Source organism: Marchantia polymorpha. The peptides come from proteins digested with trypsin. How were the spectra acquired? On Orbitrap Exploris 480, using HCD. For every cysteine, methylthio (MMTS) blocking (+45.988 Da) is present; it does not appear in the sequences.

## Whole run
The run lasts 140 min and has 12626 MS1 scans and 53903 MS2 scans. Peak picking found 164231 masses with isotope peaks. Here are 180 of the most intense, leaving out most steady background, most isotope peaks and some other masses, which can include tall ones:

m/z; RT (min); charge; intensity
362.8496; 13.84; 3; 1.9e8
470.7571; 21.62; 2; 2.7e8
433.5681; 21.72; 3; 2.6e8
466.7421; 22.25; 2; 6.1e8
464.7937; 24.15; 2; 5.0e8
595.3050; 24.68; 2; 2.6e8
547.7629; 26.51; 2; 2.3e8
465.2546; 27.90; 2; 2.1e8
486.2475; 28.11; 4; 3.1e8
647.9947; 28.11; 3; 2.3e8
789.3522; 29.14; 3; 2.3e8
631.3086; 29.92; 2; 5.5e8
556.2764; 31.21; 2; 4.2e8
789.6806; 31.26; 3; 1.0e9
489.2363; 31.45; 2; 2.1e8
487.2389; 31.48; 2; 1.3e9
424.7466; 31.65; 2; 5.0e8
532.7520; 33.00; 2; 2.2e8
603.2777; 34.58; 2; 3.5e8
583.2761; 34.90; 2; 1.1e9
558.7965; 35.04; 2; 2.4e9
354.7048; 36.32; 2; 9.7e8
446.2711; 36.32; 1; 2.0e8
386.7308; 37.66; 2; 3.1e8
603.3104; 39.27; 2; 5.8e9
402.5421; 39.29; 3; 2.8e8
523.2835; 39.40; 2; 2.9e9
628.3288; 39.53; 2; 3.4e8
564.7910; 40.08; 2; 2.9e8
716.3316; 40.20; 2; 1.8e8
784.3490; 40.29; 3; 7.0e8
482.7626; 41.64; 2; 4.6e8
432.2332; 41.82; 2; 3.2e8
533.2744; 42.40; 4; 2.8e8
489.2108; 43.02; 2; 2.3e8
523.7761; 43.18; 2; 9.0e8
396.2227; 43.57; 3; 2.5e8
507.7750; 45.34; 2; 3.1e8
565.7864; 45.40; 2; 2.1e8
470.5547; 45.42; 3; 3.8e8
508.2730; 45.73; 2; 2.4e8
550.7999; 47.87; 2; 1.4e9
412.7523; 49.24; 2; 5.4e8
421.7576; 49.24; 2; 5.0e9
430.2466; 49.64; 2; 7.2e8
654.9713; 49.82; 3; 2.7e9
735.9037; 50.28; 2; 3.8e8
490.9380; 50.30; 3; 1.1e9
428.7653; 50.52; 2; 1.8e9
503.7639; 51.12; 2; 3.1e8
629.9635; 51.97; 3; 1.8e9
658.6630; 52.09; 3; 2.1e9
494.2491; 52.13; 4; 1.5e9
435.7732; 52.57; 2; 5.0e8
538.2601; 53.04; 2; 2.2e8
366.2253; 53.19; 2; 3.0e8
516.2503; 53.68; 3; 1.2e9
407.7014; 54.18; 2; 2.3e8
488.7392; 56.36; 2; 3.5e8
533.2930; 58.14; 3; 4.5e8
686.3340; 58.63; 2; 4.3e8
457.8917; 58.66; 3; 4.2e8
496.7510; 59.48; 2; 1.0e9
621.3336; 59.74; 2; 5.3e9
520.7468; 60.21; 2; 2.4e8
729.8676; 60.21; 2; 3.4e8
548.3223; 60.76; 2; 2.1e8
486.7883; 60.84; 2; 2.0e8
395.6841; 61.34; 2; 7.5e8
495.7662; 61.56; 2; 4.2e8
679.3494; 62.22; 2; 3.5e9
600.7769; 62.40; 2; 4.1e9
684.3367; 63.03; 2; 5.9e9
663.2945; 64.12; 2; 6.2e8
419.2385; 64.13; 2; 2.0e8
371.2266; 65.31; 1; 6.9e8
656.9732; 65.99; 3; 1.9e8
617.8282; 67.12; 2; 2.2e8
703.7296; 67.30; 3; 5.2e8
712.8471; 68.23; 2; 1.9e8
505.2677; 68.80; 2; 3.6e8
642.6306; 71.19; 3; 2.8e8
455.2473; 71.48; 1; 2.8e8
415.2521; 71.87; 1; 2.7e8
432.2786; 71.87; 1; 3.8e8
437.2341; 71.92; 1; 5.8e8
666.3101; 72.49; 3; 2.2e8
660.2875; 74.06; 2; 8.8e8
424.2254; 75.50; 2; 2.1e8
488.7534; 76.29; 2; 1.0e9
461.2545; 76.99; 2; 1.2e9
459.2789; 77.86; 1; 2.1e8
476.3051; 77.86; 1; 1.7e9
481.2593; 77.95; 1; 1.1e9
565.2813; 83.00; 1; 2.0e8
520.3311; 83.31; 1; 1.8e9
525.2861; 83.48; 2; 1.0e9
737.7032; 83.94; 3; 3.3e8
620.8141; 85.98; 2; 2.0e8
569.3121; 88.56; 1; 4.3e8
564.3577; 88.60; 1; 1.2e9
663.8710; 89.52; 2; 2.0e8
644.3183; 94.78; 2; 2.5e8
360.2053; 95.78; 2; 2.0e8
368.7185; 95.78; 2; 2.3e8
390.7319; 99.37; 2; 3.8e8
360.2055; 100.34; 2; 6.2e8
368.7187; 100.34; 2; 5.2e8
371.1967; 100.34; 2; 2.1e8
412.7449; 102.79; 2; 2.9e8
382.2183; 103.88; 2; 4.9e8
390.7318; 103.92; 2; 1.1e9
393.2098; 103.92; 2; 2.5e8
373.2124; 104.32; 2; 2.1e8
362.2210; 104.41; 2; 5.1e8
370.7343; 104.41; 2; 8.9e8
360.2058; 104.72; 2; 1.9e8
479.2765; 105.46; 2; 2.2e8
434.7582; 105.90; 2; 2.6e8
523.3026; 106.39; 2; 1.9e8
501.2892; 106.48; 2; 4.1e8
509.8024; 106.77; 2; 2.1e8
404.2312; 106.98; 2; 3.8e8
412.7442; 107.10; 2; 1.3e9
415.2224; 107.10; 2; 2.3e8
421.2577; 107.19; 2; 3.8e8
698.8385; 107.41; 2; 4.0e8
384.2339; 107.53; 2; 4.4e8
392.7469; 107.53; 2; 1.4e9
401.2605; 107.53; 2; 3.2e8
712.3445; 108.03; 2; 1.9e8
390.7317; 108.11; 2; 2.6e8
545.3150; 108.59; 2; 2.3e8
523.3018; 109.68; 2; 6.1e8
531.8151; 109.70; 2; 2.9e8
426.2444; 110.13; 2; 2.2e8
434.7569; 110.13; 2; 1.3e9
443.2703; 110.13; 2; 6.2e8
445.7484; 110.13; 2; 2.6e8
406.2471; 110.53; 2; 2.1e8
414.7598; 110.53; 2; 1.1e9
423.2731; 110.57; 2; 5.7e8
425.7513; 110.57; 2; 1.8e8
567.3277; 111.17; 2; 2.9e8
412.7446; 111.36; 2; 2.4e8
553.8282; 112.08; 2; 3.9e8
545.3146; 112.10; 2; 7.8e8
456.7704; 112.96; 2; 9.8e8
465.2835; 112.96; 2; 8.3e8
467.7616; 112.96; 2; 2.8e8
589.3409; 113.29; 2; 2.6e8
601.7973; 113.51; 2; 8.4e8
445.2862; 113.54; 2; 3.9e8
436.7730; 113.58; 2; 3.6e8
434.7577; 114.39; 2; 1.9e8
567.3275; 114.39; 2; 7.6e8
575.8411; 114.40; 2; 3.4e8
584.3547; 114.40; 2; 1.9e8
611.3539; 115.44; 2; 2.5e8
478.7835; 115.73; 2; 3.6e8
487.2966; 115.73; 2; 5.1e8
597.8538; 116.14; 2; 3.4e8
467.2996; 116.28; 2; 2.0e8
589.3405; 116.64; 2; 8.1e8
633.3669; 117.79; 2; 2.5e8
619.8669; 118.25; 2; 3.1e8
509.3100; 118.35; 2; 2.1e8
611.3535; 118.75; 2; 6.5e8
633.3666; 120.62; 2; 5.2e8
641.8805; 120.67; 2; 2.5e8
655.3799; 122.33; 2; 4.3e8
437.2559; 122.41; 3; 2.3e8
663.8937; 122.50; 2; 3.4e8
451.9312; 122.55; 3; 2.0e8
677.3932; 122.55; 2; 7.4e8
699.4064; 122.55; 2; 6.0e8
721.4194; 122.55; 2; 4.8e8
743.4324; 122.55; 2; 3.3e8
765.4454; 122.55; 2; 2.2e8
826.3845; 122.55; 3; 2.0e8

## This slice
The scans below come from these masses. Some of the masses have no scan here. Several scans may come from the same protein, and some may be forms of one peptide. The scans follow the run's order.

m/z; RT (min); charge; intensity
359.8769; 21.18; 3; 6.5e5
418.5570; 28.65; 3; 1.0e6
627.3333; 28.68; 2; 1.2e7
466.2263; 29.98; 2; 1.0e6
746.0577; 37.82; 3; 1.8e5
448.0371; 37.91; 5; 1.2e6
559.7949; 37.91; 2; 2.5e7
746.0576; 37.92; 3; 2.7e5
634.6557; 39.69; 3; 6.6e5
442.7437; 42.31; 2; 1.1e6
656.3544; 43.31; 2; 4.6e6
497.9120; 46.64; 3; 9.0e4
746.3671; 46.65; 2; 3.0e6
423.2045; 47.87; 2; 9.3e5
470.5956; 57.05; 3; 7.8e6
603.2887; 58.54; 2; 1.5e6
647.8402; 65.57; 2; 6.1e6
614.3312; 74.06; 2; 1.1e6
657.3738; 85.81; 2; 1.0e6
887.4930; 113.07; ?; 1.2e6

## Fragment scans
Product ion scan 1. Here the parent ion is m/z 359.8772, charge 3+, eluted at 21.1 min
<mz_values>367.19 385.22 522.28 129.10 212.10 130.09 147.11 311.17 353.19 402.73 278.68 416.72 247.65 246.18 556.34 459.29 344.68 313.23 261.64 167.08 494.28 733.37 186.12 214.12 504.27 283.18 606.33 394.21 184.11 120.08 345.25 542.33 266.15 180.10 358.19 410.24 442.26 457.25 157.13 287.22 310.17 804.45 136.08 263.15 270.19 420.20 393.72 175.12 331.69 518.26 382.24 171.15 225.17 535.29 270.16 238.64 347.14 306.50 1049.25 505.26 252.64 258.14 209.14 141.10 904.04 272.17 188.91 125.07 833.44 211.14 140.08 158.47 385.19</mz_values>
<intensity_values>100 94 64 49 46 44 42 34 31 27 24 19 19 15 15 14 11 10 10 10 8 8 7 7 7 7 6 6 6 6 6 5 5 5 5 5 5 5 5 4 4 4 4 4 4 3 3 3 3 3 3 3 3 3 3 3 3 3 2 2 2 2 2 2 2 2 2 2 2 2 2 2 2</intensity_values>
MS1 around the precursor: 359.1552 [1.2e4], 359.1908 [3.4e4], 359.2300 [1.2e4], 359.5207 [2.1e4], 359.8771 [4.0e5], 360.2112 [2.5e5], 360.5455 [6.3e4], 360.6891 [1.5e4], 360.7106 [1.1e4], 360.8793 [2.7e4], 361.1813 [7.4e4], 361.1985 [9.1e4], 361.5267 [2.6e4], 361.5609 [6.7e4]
Putative IDs:
  RLDHPNVVK - 99%
Source protein: Protein kinase domain-containing protein (Mp_3g16650, A0AAF6B1J6)
Peak identities: 129.10 = y1-H2O+, 130.09 = y1-NH3+, 147.11 = y1+, 184.11 = b3-H2O++, 186.12 = NV-CO internal, 212.10 = PN internal, 214.12 = NV internal, 246.18 = y2+, 252.64 = b4-H2O++, 261.64 = b4++, 270.16 = y5-NH3++, 270.19 = b2+, 278.68 = y5++, 310.17 = b5++, 311.17 = PNV internal, 345.25 = y3+, 358.19 = b6-H2O++, 367.19 = b6++, 385.22 = b3+, 410.24 = PNVV internal, 416.72 = b7++, 442.26 = y4-NH3+, 457.25 = b8-H2O++, 459.29 = y4+, 494.28 = a4+, 504.27 = b4-H2O+, 505.26 = b4-NH3+, 522.28 = b4+, 556.34 = y5+, 733.37 = b6+

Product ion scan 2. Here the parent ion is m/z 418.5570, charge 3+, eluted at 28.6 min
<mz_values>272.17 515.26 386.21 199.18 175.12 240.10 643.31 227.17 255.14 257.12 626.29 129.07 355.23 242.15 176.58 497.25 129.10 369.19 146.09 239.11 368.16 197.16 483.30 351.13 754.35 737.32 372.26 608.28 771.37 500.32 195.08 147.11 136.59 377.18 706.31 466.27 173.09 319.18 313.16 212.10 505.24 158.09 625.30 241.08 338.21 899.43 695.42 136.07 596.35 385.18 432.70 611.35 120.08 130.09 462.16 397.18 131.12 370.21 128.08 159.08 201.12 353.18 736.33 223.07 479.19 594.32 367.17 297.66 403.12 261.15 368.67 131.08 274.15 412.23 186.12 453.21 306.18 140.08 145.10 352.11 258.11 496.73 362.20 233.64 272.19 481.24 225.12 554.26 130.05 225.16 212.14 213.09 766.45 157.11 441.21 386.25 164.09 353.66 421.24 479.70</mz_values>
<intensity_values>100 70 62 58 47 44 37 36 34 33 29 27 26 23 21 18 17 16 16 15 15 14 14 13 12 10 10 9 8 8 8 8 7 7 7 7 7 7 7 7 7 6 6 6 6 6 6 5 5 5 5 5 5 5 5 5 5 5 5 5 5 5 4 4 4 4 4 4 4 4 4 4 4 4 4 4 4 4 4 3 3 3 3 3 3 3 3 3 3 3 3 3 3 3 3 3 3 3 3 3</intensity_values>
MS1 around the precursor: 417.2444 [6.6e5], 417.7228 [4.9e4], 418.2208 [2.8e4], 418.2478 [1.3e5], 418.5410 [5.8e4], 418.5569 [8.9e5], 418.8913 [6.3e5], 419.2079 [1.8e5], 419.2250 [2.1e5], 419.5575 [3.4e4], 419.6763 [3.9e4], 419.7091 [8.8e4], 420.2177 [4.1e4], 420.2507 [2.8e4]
Putative IDs:
  LLQQQQENPR - 99%
Source protein: Protein kinase domain-containing protein (Mp_3g16650, A0AAF6B1J6)
Peak identities: 136.59 = y2++, 157.11 = y1-H2O+, 158.09 = y1-NH3+, 175.12 = y1+, 199.18 = a2+, 212.10 = NP internal, 227.17 = b2+, 240.10 = QE-H2O internal, 242.15 = LQ internal, 255.14 = y2-NH3+, 257.12 = QQ internal, 258.11 = QE internal, 272.17 = y2+, 313.16 = y5-H2O++, 338.21 = b3-NH3+, 355.23 = b3+, 369.19 = y3-NH3+, 370.21 = LQQ internal, 377.18 = y6-H2O++, 385.18 = QQQ internal, 386.21 = y3+, 441.21 = y7-H2O++, 466.27 = b4-NH3+, 483.30 = b4+, 497.25 = y4-H2O+, 505.24 = y8-H2O++, 515.26 = y4+, 594.32 = b5-NH3+, 611.35 = b5+, 625.30 = y5-H2O+, 626.29 = y5-NH3+, 643.31 = y5+, 754.35 = y6-NH3+, 771.37 = y6+, 899.43 = y7+

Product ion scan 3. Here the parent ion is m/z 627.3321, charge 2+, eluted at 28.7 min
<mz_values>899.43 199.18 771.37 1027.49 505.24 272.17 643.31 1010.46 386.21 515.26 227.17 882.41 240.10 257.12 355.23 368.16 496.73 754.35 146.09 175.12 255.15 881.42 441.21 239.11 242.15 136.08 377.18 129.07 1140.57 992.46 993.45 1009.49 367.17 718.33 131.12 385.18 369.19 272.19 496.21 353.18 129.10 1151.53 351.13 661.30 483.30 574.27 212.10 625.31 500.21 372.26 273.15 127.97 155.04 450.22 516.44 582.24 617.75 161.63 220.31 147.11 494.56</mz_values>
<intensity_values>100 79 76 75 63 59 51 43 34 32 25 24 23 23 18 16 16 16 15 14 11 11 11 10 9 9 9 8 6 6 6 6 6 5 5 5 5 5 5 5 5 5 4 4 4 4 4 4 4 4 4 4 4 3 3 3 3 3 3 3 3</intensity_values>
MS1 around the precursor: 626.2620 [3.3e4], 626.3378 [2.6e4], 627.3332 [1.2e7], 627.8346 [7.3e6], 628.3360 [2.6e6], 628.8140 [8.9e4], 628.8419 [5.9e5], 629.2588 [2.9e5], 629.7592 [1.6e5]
The same neutral mass as scan 2, in a different charge state and at about the same time. Recurring here: scan 2's b4+, y1+, y2+, y3+, y4+, y5+, y6+ and y7+.
Putative IDs:
  LLQQQQENPR - 99%
Source protein: Protein kinase domain-containing protein (Mp_3g16650, A0AAF6B1J6)
Peak identities: 175.12 = y1+, 199.18 = a2+, 212.10 = NP internal, 227.17 = b2+, 242.15 = LQ internal, 255.15 = y2-NH3+, 257.12 = QQ internal, 272.17 = y2+, 355.23 = b3+, 369.19 = y3-NH3+, 377.18 = y6-H2O++, 385.18 = QQQ internal, 386.21 = y3+, 441.21 = y7-H2O++, 450.22 = y7++, 483.30 = b4+, 500.21 = QQEN internal, 505.24 = y8-H2O++, 515.26 = y4+, 643.31 = y5+, 754.35 = y6-NH3+, 771.37 = y6+, 881.42 = y7-H2O+, 882.41 = y7-NH3+, 899.43 = y7+, 1009.49 = y8-H2O+, 1010.46 = y8-NH3+, 1027.49 = y8+, 1140.57 = y9+

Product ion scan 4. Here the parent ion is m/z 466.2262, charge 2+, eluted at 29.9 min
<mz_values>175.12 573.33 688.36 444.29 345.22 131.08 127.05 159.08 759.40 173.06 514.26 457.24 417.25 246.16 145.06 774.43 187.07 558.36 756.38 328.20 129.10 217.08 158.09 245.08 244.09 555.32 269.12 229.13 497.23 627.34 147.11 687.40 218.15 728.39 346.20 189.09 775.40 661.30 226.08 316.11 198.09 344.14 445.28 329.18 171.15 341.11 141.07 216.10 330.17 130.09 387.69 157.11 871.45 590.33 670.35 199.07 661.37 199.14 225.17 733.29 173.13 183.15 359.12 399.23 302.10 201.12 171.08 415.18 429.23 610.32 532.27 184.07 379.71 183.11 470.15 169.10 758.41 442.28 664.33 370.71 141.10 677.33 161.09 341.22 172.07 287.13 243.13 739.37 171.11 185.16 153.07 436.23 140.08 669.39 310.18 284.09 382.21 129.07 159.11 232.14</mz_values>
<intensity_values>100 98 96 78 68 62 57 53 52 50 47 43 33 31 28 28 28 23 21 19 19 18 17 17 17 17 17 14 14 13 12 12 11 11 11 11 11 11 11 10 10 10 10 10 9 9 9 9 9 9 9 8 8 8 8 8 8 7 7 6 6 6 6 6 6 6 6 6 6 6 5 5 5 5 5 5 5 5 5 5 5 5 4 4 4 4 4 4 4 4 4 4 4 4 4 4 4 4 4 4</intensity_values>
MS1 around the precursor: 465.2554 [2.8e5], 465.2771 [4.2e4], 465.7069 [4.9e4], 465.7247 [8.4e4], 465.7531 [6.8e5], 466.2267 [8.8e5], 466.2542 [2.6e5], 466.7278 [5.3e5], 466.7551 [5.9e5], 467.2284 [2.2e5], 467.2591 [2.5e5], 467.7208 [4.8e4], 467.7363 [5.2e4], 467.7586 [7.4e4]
Putative IDs:
  GDADEVVAR - 99%
Source protein: Protein kinase domain-containing protein (Mp_3g16650, A0AAF6B1J6)
Peak identities: 145.06 = a2+, 157.11 = y1-H2O+, 158.09 = y1-NH3+, 159.08 = DA-CO internal, 171.11 = VA internal, 171.15 = VV-CO internal, 173.06 = b2+, 175.12 = y1+, 187.07 = DA internal, 199.14 = VV internal, 216.10 = a3+, 217.08 = DE-CO internal, 226.08 = b3-H2O+, 229.13 = y2-NH3+, 244.09 = b3+, 245.08 = DE internal, 246.16 = y2+, 302.10 = DAD internal, 316.11 = ADE internal, 328.20 = y3-NH3+, 341.11 = b4-H2O+, 344.14 = DEV internal, 345.22 = y3+, 359.12 = b4+, 415.18 = ADEV internal, 444.29 = y4+, 470.15 = b5-H2O+, 555.32 = y5-H2O+, 573.33 = y5+, 670.35 = y6-H2O+, 688.36 = y6+, 759.40 = y7+

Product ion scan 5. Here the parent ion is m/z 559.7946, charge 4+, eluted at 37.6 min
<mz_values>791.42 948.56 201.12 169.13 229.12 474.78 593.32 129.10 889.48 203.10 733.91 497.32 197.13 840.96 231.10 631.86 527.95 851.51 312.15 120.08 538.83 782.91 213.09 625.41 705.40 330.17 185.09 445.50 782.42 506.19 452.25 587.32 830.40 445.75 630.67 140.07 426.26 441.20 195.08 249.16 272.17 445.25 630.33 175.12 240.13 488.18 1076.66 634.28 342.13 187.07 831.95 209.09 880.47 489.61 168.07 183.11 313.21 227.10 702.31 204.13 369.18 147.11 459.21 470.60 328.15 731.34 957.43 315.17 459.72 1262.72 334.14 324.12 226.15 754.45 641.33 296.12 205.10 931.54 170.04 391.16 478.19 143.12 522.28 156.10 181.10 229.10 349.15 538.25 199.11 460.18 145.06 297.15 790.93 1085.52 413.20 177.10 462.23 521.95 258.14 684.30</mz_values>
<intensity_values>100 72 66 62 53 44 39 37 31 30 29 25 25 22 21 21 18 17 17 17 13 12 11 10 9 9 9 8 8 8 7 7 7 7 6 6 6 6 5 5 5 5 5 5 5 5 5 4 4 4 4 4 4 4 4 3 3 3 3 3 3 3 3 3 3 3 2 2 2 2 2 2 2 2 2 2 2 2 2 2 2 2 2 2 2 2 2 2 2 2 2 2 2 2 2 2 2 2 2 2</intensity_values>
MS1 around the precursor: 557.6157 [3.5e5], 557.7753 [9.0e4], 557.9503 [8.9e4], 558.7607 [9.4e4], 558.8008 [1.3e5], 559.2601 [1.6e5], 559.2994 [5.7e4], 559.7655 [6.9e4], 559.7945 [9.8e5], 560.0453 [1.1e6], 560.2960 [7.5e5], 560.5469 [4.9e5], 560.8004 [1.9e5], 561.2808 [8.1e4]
Putative IDs:
  VETEPVN(+0.98)GFGEKPPEKPKPR - 98%
Source protein: Protein kinase domain-containing protein (Mp_3g16650, A0AAF6B1J6)
Peak identities: 120.08 = immonium F, 169.13 = PV-CO internal, 175.12 = y1+, 177.10 = GF-CO internal, 187.07 = GE internal, 197.13 = PV internal, 199.11 = EP-CO internal, 201.12 = a2+, 203.10 = ET-CO internal, 205.10 = GF internal, 209.09 = EP-H2O internal, 213.09 = ET-H2O internal, 226.15 = KP internal, 227.10 = EP internal, 229.12 = b2+, 231.10 = ET internal, 240.13 = EK-H2O internal, 249.16 = y4++, 258.14 = EK internal, 272.17 = y2+, 297.15 = GEK-H2O internal, 312.15 = b3-H2O+, 313.21 = y5++, 315.17 = GEK internal, 328.15 = TEP internal, 330.17 = b3+, 334.14 = FGE internal, 369.18 = PVN(+0.98)G internal, 391.16 = GFGE internal, 426.26 = y7++, 441.20 = b4-H2O+, 452.25 = EKPP internal, 459.21 = b4+, 462.23 = FGEK internal, 470.60 = y12+++, 474.78 = y8++, 489.61 = y13+++, 497.32 = y4+, 527.95 = y14+++, 538.25 = b5-H2O+, 538.83 = y9++, 593.32 = y16+++, 625.41 = y5+, 631.86 = y11++, 705.40 = y12++, 733.91 = y13++, 754.45 = y6+, 782.42 = y14-H2O++, 782.91 = y14-NH3++, 791.42 = y14++, 831.95 = y15-H2O++, 840.96 = y15++, 851.51 = y7+, 880.47 = y16-H2O++, 889.48 = y16++, 931.54 = y8-NH3+, 948.56 = y8+, 1076.66 = y9+, 1262.72 = y11+

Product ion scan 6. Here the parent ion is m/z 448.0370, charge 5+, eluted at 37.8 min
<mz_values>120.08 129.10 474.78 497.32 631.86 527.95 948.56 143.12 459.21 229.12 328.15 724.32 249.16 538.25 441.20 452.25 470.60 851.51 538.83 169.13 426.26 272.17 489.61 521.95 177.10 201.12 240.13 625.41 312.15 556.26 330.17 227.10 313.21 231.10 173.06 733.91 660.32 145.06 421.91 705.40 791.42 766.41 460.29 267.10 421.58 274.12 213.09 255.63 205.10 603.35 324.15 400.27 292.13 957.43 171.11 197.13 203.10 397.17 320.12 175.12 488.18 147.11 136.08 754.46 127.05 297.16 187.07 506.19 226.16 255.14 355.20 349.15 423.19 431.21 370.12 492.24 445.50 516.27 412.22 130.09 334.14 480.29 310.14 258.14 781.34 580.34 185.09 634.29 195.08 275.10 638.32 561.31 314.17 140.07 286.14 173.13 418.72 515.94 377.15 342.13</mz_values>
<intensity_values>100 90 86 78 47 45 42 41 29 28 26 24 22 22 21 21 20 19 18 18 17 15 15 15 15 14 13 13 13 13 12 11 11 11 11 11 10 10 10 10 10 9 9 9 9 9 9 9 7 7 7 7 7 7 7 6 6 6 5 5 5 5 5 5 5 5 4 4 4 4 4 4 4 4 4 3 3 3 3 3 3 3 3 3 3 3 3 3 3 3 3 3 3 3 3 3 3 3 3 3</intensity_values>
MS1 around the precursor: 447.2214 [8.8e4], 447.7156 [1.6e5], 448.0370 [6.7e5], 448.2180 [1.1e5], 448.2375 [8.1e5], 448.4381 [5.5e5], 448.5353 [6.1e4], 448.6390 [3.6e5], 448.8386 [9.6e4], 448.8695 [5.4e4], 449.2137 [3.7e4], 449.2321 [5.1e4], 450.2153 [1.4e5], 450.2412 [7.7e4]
Same neutral mass as scan 5, in a different charge state and at about the same time. The peaks in common include that scan's y9++, y11++, y12++, y12+++, y13++, y13+++, y14++ and y14+++.
Putative IDs:
  VETEPVN(+0.98)GFGEKPPEKPKPR - 90%
Source protein: Protein kinase domain-containing protein (Mp_3g16650, A0AAF6B1J6)
Peak identities: 120.08 = immonium F, 145.06 = N(+0.98)G-CO internal, 169.13 = PV-CO internal, 173.06 = N(+0.98)G internal, 175.12 = y1+, 177.10 = GF-CO internal, 187.07 = GE internal, 197.13 = PV internal, 201.12 = a2+, 203.10 = ET-CO internal, 205.10 = GF internal, 213.09 = ET-H2O internal, 226.16 = KP internal, 227.10 = EP internal, 229.12 = b2+, 231.10 = ET internal, 240.13 = EK-H2O internal, 249.16 = y4++, 255.14 = y2-NH3+, 258.14 = EK internal, 272.17 = y2+, 310.14 = TEP-H2O internal, 312.15 = b3-H2O+, 313.21 = y5++, 320.12 = N(+0.98)GF internal, 324.15 = PPE internal, 328.15 = TEP internal, 330.17 = b3+, 334.14 = FGE internal, 355.20 = EKP internal, 377.15 = N(+0.98)GFG internal, 400.27 = y3+, 412.22 = GEKP internal, 421.58 = y11+++, 421.91 = y11+++ isotope, 426.26 = y7++, 431.21 = a4+, 441.20 = b4-H2O+, 452.25 = EKPP internal, 459.21 = b4+, 470.60 = y12+++, 474.78 = y8++, 480.29 = y4-NH3+, 489.61 = y13+++, 497.32 = y4+, 527.95 = y14+++, 538.25 = b5-H2O+, 538.83 = y9++, 556.26 = b5+, 580.34 = PEKPK internal, 603.35 = y10++, 625.41 = y5+, 631.86 = y11++, 705.40 = y12++, 733.91 = y13++, 754.46 = y6+, 791.42 = y14++, 851.51 = y7+, 948.56 = y8+

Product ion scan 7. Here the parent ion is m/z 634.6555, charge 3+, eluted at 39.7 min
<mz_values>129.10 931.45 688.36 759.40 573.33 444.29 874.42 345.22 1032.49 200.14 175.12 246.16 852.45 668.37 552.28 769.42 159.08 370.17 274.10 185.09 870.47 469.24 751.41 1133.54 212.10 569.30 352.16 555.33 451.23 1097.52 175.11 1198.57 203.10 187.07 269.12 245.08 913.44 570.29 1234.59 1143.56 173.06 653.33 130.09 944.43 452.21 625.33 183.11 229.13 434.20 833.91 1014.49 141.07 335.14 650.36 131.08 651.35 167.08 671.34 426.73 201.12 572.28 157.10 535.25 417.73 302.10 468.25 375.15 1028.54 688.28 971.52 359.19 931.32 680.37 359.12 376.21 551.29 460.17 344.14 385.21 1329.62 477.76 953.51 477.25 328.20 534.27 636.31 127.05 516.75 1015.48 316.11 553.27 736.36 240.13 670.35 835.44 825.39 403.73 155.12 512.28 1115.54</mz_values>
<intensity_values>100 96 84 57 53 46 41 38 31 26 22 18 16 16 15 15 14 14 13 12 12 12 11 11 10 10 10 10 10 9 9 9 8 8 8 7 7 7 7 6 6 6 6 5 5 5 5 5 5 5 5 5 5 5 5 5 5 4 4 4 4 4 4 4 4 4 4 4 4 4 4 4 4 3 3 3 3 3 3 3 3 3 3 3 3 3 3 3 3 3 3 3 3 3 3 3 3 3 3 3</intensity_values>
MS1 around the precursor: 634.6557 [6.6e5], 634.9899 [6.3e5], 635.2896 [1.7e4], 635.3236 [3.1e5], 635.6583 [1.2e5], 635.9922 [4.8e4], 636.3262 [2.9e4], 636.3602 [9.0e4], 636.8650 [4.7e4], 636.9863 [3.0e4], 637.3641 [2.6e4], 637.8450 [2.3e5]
Compared with scan 4, the neutral mass is about 970.51 Da heavier. The peaks in common include scan 4's y1+, y2+, y3+, y4+, y5+, y6+ and y7+. Moved by the same mass: that scan's b2+ to 1143.56 (b12+ here), b4+ to 1329.62 (b14+ here).
Putative IDs:
  AKPNGTVTTTGDADEVVAR - 90%
  KAPNGTVTTTGDADEVVAR - 5%
The peaks leave doubt about the order of one residue pair.
Source protein: Protein kinase domain-containing protein (Mp_3g16650, A0AAF6B1J6)
Peak identities under the best match: 131.08 = GT-CO internal, 141.07 = GT-H2O internal, 159.08 = GT internal, 173.06 = GD internal, 175.11 = TT-CO internal, 175.12 = y1+, 183.11 = b2-NH3+, 185.09 = TT-H2O internal, 187.07 = DA internal, 200.14 = b2+, 201.12 = TV internal, 203.10 = TT internal, 212.10 = PN internal, 229.13 = y2-NH3+, 245.08 = DE internal, 246.16 = y2+, 269.12 = PNG internal, 274.10 = TGD internal, 302.10 = DAD internal, 316.11 = ADE internal, 328.20 = y3-NH3+, 344.14 = DEV internal, 345.22 = y3+, 359.12 = GDAD internal, 359.19 = GTVT internal, 370.17 = PNGT internal, 375.15 = TTGD internal, 376.21 = b8-H2O++, 385.21 = b8++, 426.73 = b9-H2O++, 444.29 = y4+, 451.23 = b5-NH3+, 468.25 = b5+, 469.24 = PNGTV internal, 477.25 = b10-H2O++, 477.76 = b10-H2O++ isotope, 516.75 = y10++, 551.29 = b6-H2O+, 552.28 = b6-NH3+, 555.33 = y5-H2O+, 569.30 = b6+, 570.29 = PNGTVT internal, 572.28 = b12++, 573.33 = y5+, 650.36 = b7-H2O+, 651.35 = b7-NH3+, 668.37 = b7+, 670.35 = y6-H2O+, 671.34 = y6-NH3+, 688.36 = y6+, 751.41 = b8-H2O+, 759.40 = y7+, 769.42 = b8+, 852.45 = b9-H2O+, 870.47 = b9+, 874.42 = y8+, 913.44 = y9-H2O+, 931.45 = y9+, 953.51 = b10-H2O+, 971.52 = b10+, 1014.49 = y10-H2O+, 1028.54 = b11+, 1032.49 = y10+, 1115.54 = y11-H2O+, 1133.54 = y11+, 1143.56 = b12+, 1234.59 = y12+, 1329.62 = b14+

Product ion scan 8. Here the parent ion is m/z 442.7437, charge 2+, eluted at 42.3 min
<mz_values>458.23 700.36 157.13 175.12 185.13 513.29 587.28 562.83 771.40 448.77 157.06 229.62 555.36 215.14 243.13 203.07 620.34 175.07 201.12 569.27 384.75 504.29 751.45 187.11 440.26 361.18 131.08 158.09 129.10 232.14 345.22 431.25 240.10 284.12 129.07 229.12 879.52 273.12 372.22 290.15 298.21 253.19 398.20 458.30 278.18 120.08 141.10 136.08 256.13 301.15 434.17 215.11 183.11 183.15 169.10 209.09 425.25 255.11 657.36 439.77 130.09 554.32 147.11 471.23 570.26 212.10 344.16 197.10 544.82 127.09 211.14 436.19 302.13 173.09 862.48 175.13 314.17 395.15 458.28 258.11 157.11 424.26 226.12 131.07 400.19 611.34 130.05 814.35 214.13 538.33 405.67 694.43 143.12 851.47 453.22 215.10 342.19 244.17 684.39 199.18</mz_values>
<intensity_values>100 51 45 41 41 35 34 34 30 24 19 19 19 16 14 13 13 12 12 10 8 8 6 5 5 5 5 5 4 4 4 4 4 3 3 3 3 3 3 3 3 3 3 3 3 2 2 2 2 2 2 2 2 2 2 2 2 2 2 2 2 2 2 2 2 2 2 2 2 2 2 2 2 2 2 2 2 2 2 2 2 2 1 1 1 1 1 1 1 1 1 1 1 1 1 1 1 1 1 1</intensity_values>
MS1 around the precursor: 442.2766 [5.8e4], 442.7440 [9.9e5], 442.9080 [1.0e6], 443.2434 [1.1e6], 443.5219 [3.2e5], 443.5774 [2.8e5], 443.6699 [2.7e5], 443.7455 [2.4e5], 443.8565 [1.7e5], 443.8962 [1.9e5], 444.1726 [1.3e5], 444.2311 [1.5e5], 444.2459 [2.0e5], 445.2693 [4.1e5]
Putative IDs:
  LAIEPADR - 99%
Source protein: Protein kinase domain-containing protein (Mp_3g16650, A0AAF6B1J6)
Peak identities: 141.10 = PA-CO internal, 157.11 = y1-H2O+, 157.13 = a2+, 158.09 = y1-NH3+, 169.10 = PA internal, 175.12 = y1+, 185.13 = b2+, 215.14 = IE-CO internal, 229.62 = y4++, 243.13 = IE internal, 273.12 = y2-NH3+, 284.12 = PAD internal, 290.15 = y2+, 298.21 = b3+, 314.17 = AIE internal, 344.16 = y3-NH3+, 361.18 = y3+, 458.23 = y4+, 569.27 = y5-H2O+, 587.28 = y5+, 700.36 = y6+, 771.40 = y7+

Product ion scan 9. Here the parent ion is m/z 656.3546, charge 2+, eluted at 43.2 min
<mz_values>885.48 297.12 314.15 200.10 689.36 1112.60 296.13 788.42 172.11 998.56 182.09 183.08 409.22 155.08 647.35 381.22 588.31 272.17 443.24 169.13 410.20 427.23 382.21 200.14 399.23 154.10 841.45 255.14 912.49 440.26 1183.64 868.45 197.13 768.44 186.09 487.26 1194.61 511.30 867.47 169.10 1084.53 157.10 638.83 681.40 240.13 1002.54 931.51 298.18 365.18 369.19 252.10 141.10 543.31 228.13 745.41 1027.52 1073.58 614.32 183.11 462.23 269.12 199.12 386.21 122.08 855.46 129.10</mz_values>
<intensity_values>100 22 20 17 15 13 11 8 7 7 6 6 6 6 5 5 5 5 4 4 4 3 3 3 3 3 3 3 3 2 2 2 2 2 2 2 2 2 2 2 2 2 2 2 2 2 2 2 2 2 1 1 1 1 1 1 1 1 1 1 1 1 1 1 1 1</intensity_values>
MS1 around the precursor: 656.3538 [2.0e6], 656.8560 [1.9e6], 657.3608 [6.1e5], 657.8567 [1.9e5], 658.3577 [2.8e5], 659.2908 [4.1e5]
Putative IDs:
  QANLPVTTTNPR - 99%
Source protein: Protein kinase domain-containing protein (Mp_3g16650, A0AAF6B1J6)
Peak identities: 169.13 = PV-CO internal, 172.11 = a2+, 182.09 = b2-H2O+, 183.08 = b2-NH3+, 186.09 = AN internal, 197.13 = PV internal, 200.10 = b2+, 200.14 = NL-CO internal, 228.13 = NL internal, 255.14 = y2-NH3+, 272.17 = y2+, 296.13 = b3-H2O+, 297.12 = b3-NH3+, 298.18 = PVT internal, 314.15 = b3+, 369.19 = y3-NH3+, 386.21 = y3+, 399.23 = a4+, 409.22 = b4-H2O+, 410.20 = b4-NH3+, 427.23 = b4+, 443.24 = y8++, 487.26 = y4+, 588.31 = y5+, 614.32 = PVTTTN internal, 647.35 = p-H2O++, 689.36 = y6+, 788.42 = y7+, 867.47 = y8-H2O+, 868.45 = y8-NH3+, 885.48 = y8+, 998.56 = y9+, 1112.60 = y10+, 1183.64 = y11+

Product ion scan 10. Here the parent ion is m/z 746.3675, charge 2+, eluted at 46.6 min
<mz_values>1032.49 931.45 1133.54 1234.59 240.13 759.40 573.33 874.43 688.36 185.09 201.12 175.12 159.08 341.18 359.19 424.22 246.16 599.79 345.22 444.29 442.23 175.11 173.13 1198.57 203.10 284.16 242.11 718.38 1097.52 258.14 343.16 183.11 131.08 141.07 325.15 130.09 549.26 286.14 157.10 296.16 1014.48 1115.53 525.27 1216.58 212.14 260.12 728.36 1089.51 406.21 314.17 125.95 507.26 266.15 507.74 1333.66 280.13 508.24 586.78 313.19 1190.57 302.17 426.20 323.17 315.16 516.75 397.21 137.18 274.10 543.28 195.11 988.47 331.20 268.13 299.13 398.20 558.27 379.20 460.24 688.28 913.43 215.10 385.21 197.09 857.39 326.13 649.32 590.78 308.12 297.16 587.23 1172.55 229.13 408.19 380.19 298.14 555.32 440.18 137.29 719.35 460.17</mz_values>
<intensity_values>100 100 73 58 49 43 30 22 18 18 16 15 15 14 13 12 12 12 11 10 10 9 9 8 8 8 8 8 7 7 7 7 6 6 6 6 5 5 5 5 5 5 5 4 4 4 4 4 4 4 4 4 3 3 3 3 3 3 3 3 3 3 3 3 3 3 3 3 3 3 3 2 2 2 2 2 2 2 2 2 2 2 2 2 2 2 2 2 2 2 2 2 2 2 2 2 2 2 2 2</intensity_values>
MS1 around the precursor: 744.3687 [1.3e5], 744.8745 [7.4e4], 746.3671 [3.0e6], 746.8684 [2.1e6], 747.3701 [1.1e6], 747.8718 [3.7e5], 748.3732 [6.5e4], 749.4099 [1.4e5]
Relative to scan 7, this peptide measures about 410.22 Da lighter. The peaks in common include scan 7's y6+, y7+, y8+, y9+, y10+, y10++, y11+ and y12+. Shifted by that mass: scan 7's b6+ to 159.08 (b2+ here), b7+ to 258.14 (b3+ here), b8+ to 359.19 (b4+ here), b9+ to 460.24 (b5+ here).
Putative IDs:
  GTVTTTGDADEVVAR - 99%
Source protein: Protein kinase domain-containing protein (Mp_3g16650, A0AAF6B1J6)
Peak identities: 131.08 = a2+, 141.07 = b2-H2O+, 159.08 = b2+, 173.13 = TV-CO internal, 175.11 = TT-CO internal, 175.12 = y1+, 183.11 = TV-H2O internal, 185.09 = TT-H2O internal, 201.12 = TV internal, 203.10 = TT internal, 229.13 = y2-NH3+, 240.13 = b3-H2O+, 242.11 = TTG-H2O internal, 246.16 = y2+, 258.14 = b3+, 260.12 = TTG internal, 274.10 = TGD internal, 284.16 = TVT-H2O internal, 302.17 = TVT internal, 331.20 = a4+, 341.18 = b4-H2O+, 345.22 = y3+, 359.19 = b4+, 442.23 = b5-H2O+, 444.29 = y4+, 460.24 = b5+, 507.74 = y10-H2O++, 508.24 = y10-NH3++, 516.75 = y10++, 543.28 = b6-H2O+, 555.32 = y5-H2O+, 558.27 = y11-H2O++, 573.33 = y5+, 688.36 = y6+, 759.40 = y7+, 857.39 = y8-NH3+, 874.43 = y8+, 913.43 = y9-H2O+, 931.45 = y9+, 1014.48 = y10-H2O+, 1032.49 = y10+, 1115.53 = y11-H2O+, 1133.54 = y11+, 1216.58 = y12-H2O+, 1234.59 = y12+, 1333.66 = y13+

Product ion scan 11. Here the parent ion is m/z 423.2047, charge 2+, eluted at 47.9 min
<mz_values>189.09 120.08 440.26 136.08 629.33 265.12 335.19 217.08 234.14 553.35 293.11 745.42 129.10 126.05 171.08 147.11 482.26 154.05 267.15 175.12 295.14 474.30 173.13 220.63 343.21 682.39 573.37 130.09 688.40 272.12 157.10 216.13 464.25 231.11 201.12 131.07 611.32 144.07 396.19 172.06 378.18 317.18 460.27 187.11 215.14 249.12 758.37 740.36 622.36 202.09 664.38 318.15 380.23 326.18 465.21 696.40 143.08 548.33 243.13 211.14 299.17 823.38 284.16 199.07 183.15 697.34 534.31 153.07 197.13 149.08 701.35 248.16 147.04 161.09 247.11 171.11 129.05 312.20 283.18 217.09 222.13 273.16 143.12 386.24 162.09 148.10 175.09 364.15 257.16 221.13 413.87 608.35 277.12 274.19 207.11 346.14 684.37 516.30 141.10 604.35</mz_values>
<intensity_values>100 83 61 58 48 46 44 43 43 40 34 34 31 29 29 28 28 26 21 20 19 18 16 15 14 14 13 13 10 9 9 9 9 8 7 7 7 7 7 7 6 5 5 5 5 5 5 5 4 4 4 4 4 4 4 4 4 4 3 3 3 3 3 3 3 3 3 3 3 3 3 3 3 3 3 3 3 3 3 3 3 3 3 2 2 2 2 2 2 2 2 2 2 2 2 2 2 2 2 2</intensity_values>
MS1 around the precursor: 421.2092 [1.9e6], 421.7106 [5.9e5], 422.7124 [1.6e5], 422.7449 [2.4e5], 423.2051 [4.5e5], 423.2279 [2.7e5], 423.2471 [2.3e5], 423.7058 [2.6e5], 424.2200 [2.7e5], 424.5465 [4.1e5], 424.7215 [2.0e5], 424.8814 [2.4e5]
Putative IDs:
  SEFFTSK - 99%
Source protein: Protein kinase domain-containing protein (Mp_3g16650, A0AAF6B1J6)
Peak identities: 120.08 = immonium F, 129.10 = y1-H2O+, 130.09 = y1-NH3+, 147.11 = y1+, 189.09 = a2+, 199.07 = b2-H2O+, 216.13 = y2-H2O+, 217.08 = b2+, 234.14 = y2+, 317.18 = y3-H2O+, 335.19 = y3+, 346.14 = b3-H2O+, 364.15 = b3+, 378.18 = FFT-H2O internal, 396.19 = FFT internal, 464.25 = y4-H2O+, 482.26 = y4+, 611.32 = y5-H2O+, 629.33 = y5+, 740.36 = y6-H2O+, 758.37 = y6+

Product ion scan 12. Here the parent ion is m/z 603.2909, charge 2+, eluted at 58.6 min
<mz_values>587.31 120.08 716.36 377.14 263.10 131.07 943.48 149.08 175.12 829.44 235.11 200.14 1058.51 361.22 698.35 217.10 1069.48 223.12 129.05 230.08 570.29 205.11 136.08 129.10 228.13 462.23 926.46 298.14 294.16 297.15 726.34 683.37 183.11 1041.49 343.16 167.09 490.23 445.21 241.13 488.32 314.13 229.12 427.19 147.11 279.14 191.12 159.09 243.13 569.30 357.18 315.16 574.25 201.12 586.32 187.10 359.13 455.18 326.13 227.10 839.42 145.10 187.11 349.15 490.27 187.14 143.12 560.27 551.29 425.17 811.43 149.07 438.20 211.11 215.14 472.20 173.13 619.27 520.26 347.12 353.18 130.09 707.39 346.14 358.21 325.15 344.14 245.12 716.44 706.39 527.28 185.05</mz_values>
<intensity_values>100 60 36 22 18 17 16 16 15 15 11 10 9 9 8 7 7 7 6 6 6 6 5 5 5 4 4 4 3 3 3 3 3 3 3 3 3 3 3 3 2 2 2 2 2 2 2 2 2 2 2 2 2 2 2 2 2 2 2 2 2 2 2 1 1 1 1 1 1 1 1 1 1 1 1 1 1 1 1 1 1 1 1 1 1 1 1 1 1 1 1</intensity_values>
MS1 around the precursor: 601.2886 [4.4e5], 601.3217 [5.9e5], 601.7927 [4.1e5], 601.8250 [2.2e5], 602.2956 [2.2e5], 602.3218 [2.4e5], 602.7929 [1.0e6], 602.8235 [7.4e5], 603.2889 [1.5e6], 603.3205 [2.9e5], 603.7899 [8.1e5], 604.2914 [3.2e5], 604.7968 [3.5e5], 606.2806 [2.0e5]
Putative IDs:
  FDNLEPESVR - 99%
Source protein: Protein kinase domain-containing protein (Mp_3g16650, A0AAF6B1J6)
Peak identities: 120.08 = immonium F, 175.12 = y1+, 187.11 = SV internal, 200.14 = NL-CO internal, 215.14 = LE-CO internal, 227.10 = EP internal, 228.13 = NL internal, 230.08 = DN internal, 235.11 = a2+, 243.13 = LE internal, 263.10 = b2+, 294.16 = y5++, 314.13 = PES internal, 343.16 = DNL internal, 349.15 = a3+, 357.18 = NLE internal, 359.13 = b3-H2O+, 361.22 = y3+, 377.14 = b3+, 462.23 = a4+, 472.20 = DNLE internal, 490.23 = b4+, 490.27 = y4+, 569.30 = y5-H2O+, 570.29 = y5-NH3+, 587.31 = y5+, 619.27 = b5+, 698.35 = y6-H2O+, 716.36 = y6+, 811.43 = y7-H2O+, 829.44 = y7+, 926.46 = y8-NH3+, 943.48 = y8+, 1041.49 = y9-NH3+, 1058.51 = y9+

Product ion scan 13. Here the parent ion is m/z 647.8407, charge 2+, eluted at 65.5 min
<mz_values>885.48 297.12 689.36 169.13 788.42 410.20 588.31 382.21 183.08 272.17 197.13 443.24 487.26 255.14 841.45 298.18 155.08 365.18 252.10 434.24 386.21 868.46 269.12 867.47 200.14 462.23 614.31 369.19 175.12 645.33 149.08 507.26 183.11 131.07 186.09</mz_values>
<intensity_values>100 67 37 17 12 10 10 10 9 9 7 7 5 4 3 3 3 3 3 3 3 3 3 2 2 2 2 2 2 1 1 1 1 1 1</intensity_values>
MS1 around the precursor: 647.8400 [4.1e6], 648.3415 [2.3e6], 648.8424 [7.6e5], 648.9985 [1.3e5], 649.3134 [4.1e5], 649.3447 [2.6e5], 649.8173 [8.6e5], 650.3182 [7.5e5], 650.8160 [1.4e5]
Against scan 9, this peptide measures about 17.03 Da lighter. Shared peaks include scan 9's y2+, y3+, y4+, y5+, y6+, y7+, y8+ and y8++. Shifted by that mass: scan 9's b2+ to 183.08, b3+ to 297.12, b4+ to 410.20.
Putative IDs:
  (-17.03)-QANLPVTTTNPR - 99%
Source protein: Protein kinase domain-containing protein (Mp_3g16650, A0AAF6B1J6)
Peak identities: 155.08 = a2+, 169.13 = PV-CO internal, 175.12 = y1+, 183.08 = b2+, 186.09 = AN internal, 197.13 = PV internal, 255.14 = y2-NH3+, 269.12 = a3+, 272.17 = y2+, 297.12 = b3+, 298.18 = PVT internal, 369.19 = y3-NH3+, 382.21 = a4+, 386.21 = y3+, 410.20 = b4+, 434.24 = y8-H2O++, 443.24 = y8++, 487.26 = y4+, 507.26 = b5+, 588.31 = y5+, 614.31 = PVTTTN internal, 689.36 = y6+, 788.42 = y7+, 867.47 = y8-H2O+, 868.46 = y8-NH3+, 885.48 = y8+

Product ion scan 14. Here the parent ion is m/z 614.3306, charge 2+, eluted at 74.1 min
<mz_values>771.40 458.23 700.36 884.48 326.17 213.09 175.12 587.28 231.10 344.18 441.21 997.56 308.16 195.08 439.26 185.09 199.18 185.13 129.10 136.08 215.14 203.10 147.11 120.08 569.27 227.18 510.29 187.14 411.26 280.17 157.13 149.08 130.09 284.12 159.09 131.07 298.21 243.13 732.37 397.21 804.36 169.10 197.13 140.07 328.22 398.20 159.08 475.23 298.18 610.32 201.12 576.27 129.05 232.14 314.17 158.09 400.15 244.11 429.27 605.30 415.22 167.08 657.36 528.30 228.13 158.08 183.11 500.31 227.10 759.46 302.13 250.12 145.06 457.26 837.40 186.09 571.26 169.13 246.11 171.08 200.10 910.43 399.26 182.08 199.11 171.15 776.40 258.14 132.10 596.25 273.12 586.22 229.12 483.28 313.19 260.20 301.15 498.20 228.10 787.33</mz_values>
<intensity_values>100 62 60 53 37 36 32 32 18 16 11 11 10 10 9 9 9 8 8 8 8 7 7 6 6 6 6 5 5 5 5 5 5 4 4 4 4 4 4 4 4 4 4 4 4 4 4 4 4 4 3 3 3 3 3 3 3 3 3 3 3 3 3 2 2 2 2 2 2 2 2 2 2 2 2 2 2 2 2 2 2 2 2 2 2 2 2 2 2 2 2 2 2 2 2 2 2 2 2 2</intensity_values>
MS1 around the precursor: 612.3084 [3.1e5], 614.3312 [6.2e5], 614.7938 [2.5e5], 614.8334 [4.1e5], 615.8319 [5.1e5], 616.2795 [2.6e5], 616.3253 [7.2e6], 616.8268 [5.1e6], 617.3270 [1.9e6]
Against scan 8, this peptide measures about 343.17 Da heavier. The peaks in common include scan 8's y1+, y4+, y5+, y6+ and y7+. Shifted by that mass: that scan's b2+ to 528.30 (b5+ here).
Putative IDs:
  ETLLAIEPADR - 99%
Source protein: Protein kinase domain-containing protein (Mp_3g16650, A0AAF6B1J6)
Peak identities: 157.13 = LA-CO internal, 158.09 = y1-NH3+, 169.10 = PA internal, 175.12 = y1+, 185.13 = LA internal, 187.14 = TL-CO internal, 197.13 = TL-H2O internal, 199.11 = EP-CO internal, 199.18 = LL-CO internal, 203.10 = a2+, 213.09 = b2-H2O+, 215.14 = TL internal, 227.10 = EP internal, 227.18 = LL internal, 231.10 = b2+, 243.13 = IE internal, 273.12 = y2-NH3+, 284.12 = PAD internal, 298.21 = LLA internal, 314.17 = AIE internal, 326.17 = b3-H2O+, 328.22 = TLL internal, 344.18 = b3+, 399.26 = TLLA internal, 429.27 = a4+, 439.26 = b4-H2O+, 441.21 = y4-NH3+, 457.26 = b4+, 458.23 = y4+, 500.31 = a5+, 510.29 = b5-H2O+, 528.30 = b5+, 569.27 = y5-H2O+, 587.28 = y5+, 700.36 = y6+, 771.40 = y7+, 884.48 = y8+, 997.56 = y9+

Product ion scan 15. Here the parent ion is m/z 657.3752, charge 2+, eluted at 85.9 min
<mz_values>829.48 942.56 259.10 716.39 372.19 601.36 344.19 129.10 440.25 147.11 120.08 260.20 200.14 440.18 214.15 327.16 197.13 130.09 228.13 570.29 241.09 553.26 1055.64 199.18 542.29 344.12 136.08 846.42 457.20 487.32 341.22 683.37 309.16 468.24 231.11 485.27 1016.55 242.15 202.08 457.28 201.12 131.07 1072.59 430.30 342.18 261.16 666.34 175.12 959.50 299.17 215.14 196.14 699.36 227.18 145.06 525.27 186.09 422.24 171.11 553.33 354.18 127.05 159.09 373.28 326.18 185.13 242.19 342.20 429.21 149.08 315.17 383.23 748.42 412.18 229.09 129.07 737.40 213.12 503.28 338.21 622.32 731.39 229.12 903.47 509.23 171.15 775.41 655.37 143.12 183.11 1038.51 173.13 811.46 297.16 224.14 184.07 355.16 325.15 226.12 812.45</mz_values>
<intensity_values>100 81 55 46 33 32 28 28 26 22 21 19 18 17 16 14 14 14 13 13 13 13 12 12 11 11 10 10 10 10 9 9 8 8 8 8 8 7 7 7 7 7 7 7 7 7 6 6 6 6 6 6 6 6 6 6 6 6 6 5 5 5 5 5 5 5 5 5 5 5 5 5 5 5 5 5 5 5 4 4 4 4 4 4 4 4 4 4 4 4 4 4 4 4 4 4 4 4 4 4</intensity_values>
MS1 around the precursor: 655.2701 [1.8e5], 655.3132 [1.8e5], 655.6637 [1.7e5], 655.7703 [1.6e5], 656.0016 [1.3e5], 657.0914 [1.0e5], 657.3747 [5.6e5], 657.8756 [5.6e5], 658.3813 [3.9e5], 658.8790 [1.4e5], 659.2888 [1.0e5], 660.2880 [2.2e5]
Putative IDs:
  GSNLLLDNGGILK - 99%
Source protein: Protein kinase domain-containing protein (Mp_3g16650, A0AAF6B1J6)
Peak identities: 127.05 = b2-H2O+, 129.10 = y1-H2O+, 130.09 = y1-NH3+, 143.12 = GI-CO internal, 145.06 = b2+, 147.11 = y1+, 171.11 = GI internal, 184.07 = SN-H2O internal, 199.18 = LL-CO internal, 200.14 = NL-CO internal, 201.12 = LD-CO internal, 202.08 = SN internal, 227.18 = LL internal, 228.13 = NL internal, 229.09 = NGG internal, 229.12 = LD internal, 231.11 = a3+, 241.09 = b3-H2O+, 242.19 = y2-H2O+, 259.10 = b3+, 260.20 = y2+, 297.16 = SNL-H2O internal, 315.17 = SNL internal, 341.22 = NLL internal, 342.18 = NGGI internal, 342.20 = LLD internal, 344.12 = DNGG internal, 344.19 = a4+, 354.18 = b4-H2O+, 355.16 = b4-NH3+, 372.19 = b4+, 373.28 = y3+, 430.30 = y4+, 457.28 = a5+, 468.24 = b5-NH3+, 485.27 = b5+, 487.32 = y5+, 601.36 = y6+, 699.36 = y7-NH3+, 716.39 = y7+, 811.46 = y8-H2O+, 812.45 = y8-NH3+, 829.48 = y8+, 942.56 = y9+, 1055.64 = y10+

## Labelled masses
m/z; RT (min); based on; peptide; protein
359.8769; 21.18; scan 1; RLDHPNVVK; Protein kinase domain-containing protein (A0AAF6B1J6)
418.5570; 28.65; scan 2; LLQQQQENPR; Protein kinase domain-containing protein (A0AAF6B1J6)
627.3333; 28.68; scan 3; LLQQQQENPR; Protein kinase domain-containing protein (A0AAF6B1J6)
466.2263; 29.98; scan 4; GDADEVVAR; Protein kinase domain-containing protein (A0AAF6B1J6)
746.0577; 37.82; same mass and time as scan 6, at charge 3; VETEPVN(+0.98)GFGEKPPEKPKPR; Protein kinase domain-containing protein (A0AAF6B1J6)
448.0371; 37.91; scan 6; VETEPVN(+0.98)GFGEKPPEKPKPR; Protein kinase domain-containing protein (A0AAF6B1J6)
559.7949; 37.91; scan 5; VETEPVN(+0.98)GFGEKPPEKPKPR; Protein kinase domain-containing protein (A0AAF6B1J6)
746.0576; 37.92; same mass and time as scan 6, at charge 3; VETEPVN(+0.98)GFGEKPPEKPKPR; Protein kinase domain-containing protein (A0AAF6B1J6)
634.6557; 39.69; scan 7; AKPNGTVTTTGDADEVVAR; Protein kinase domain-containing protein (A0AAF6B1J6)
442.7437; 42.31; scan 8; LAIEPADR; Protein kinase domain-containing protein (A0AAF6B1J6)
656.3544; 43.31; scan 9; QANLPVTTTNPR; Protein kinase domain-containing protein (A0AAF6B1J6)
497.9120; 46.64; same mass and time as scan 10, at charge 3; GTVTTTGDADEVVAR; Protein kinase domain-containing protein (A0AAF6B1J6)
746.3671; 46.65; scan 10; GTVTTTGDADEVVAR; Protein kinase domain-containing protein (A0AAF6B1J6)
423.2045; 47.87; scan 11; SEFFTSK; Protein kinase domain-containing protein (A0AAF6B1J6)
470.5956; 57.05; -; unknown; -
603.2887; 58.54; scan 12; FDNLEPESVR; Protein kinase domain-containing protein (A0AAF6B1J6)
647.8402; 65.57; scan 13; (-17.03)-QANLPVTTTNPR; Protein kinase domain-containing protein (A0AAF6B1J6)
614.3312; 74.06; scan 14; ETLLAIEPADR; Protein kinase domain-containing protein (A0AAF6B1J6)
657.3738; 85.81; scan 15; GSNLLLDNGGILK; Protein kinase domain-containing protein (A0AAF6B1J6)
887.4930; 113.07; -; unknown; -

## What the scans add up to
- Scans 1, 2, 3, 4, 5, 6, 7, 8, 9, 10, 11, 12, 13, 14 and 15: 12 peptides of Protein kinase domain-containing protein (Mp_3g16650, A0AAF6B1J6). These scans cover residues 22-33, 45-83, 88-97, 170-179, 190-198, 264-276, 399-409 and 418-424 of its 848 residues.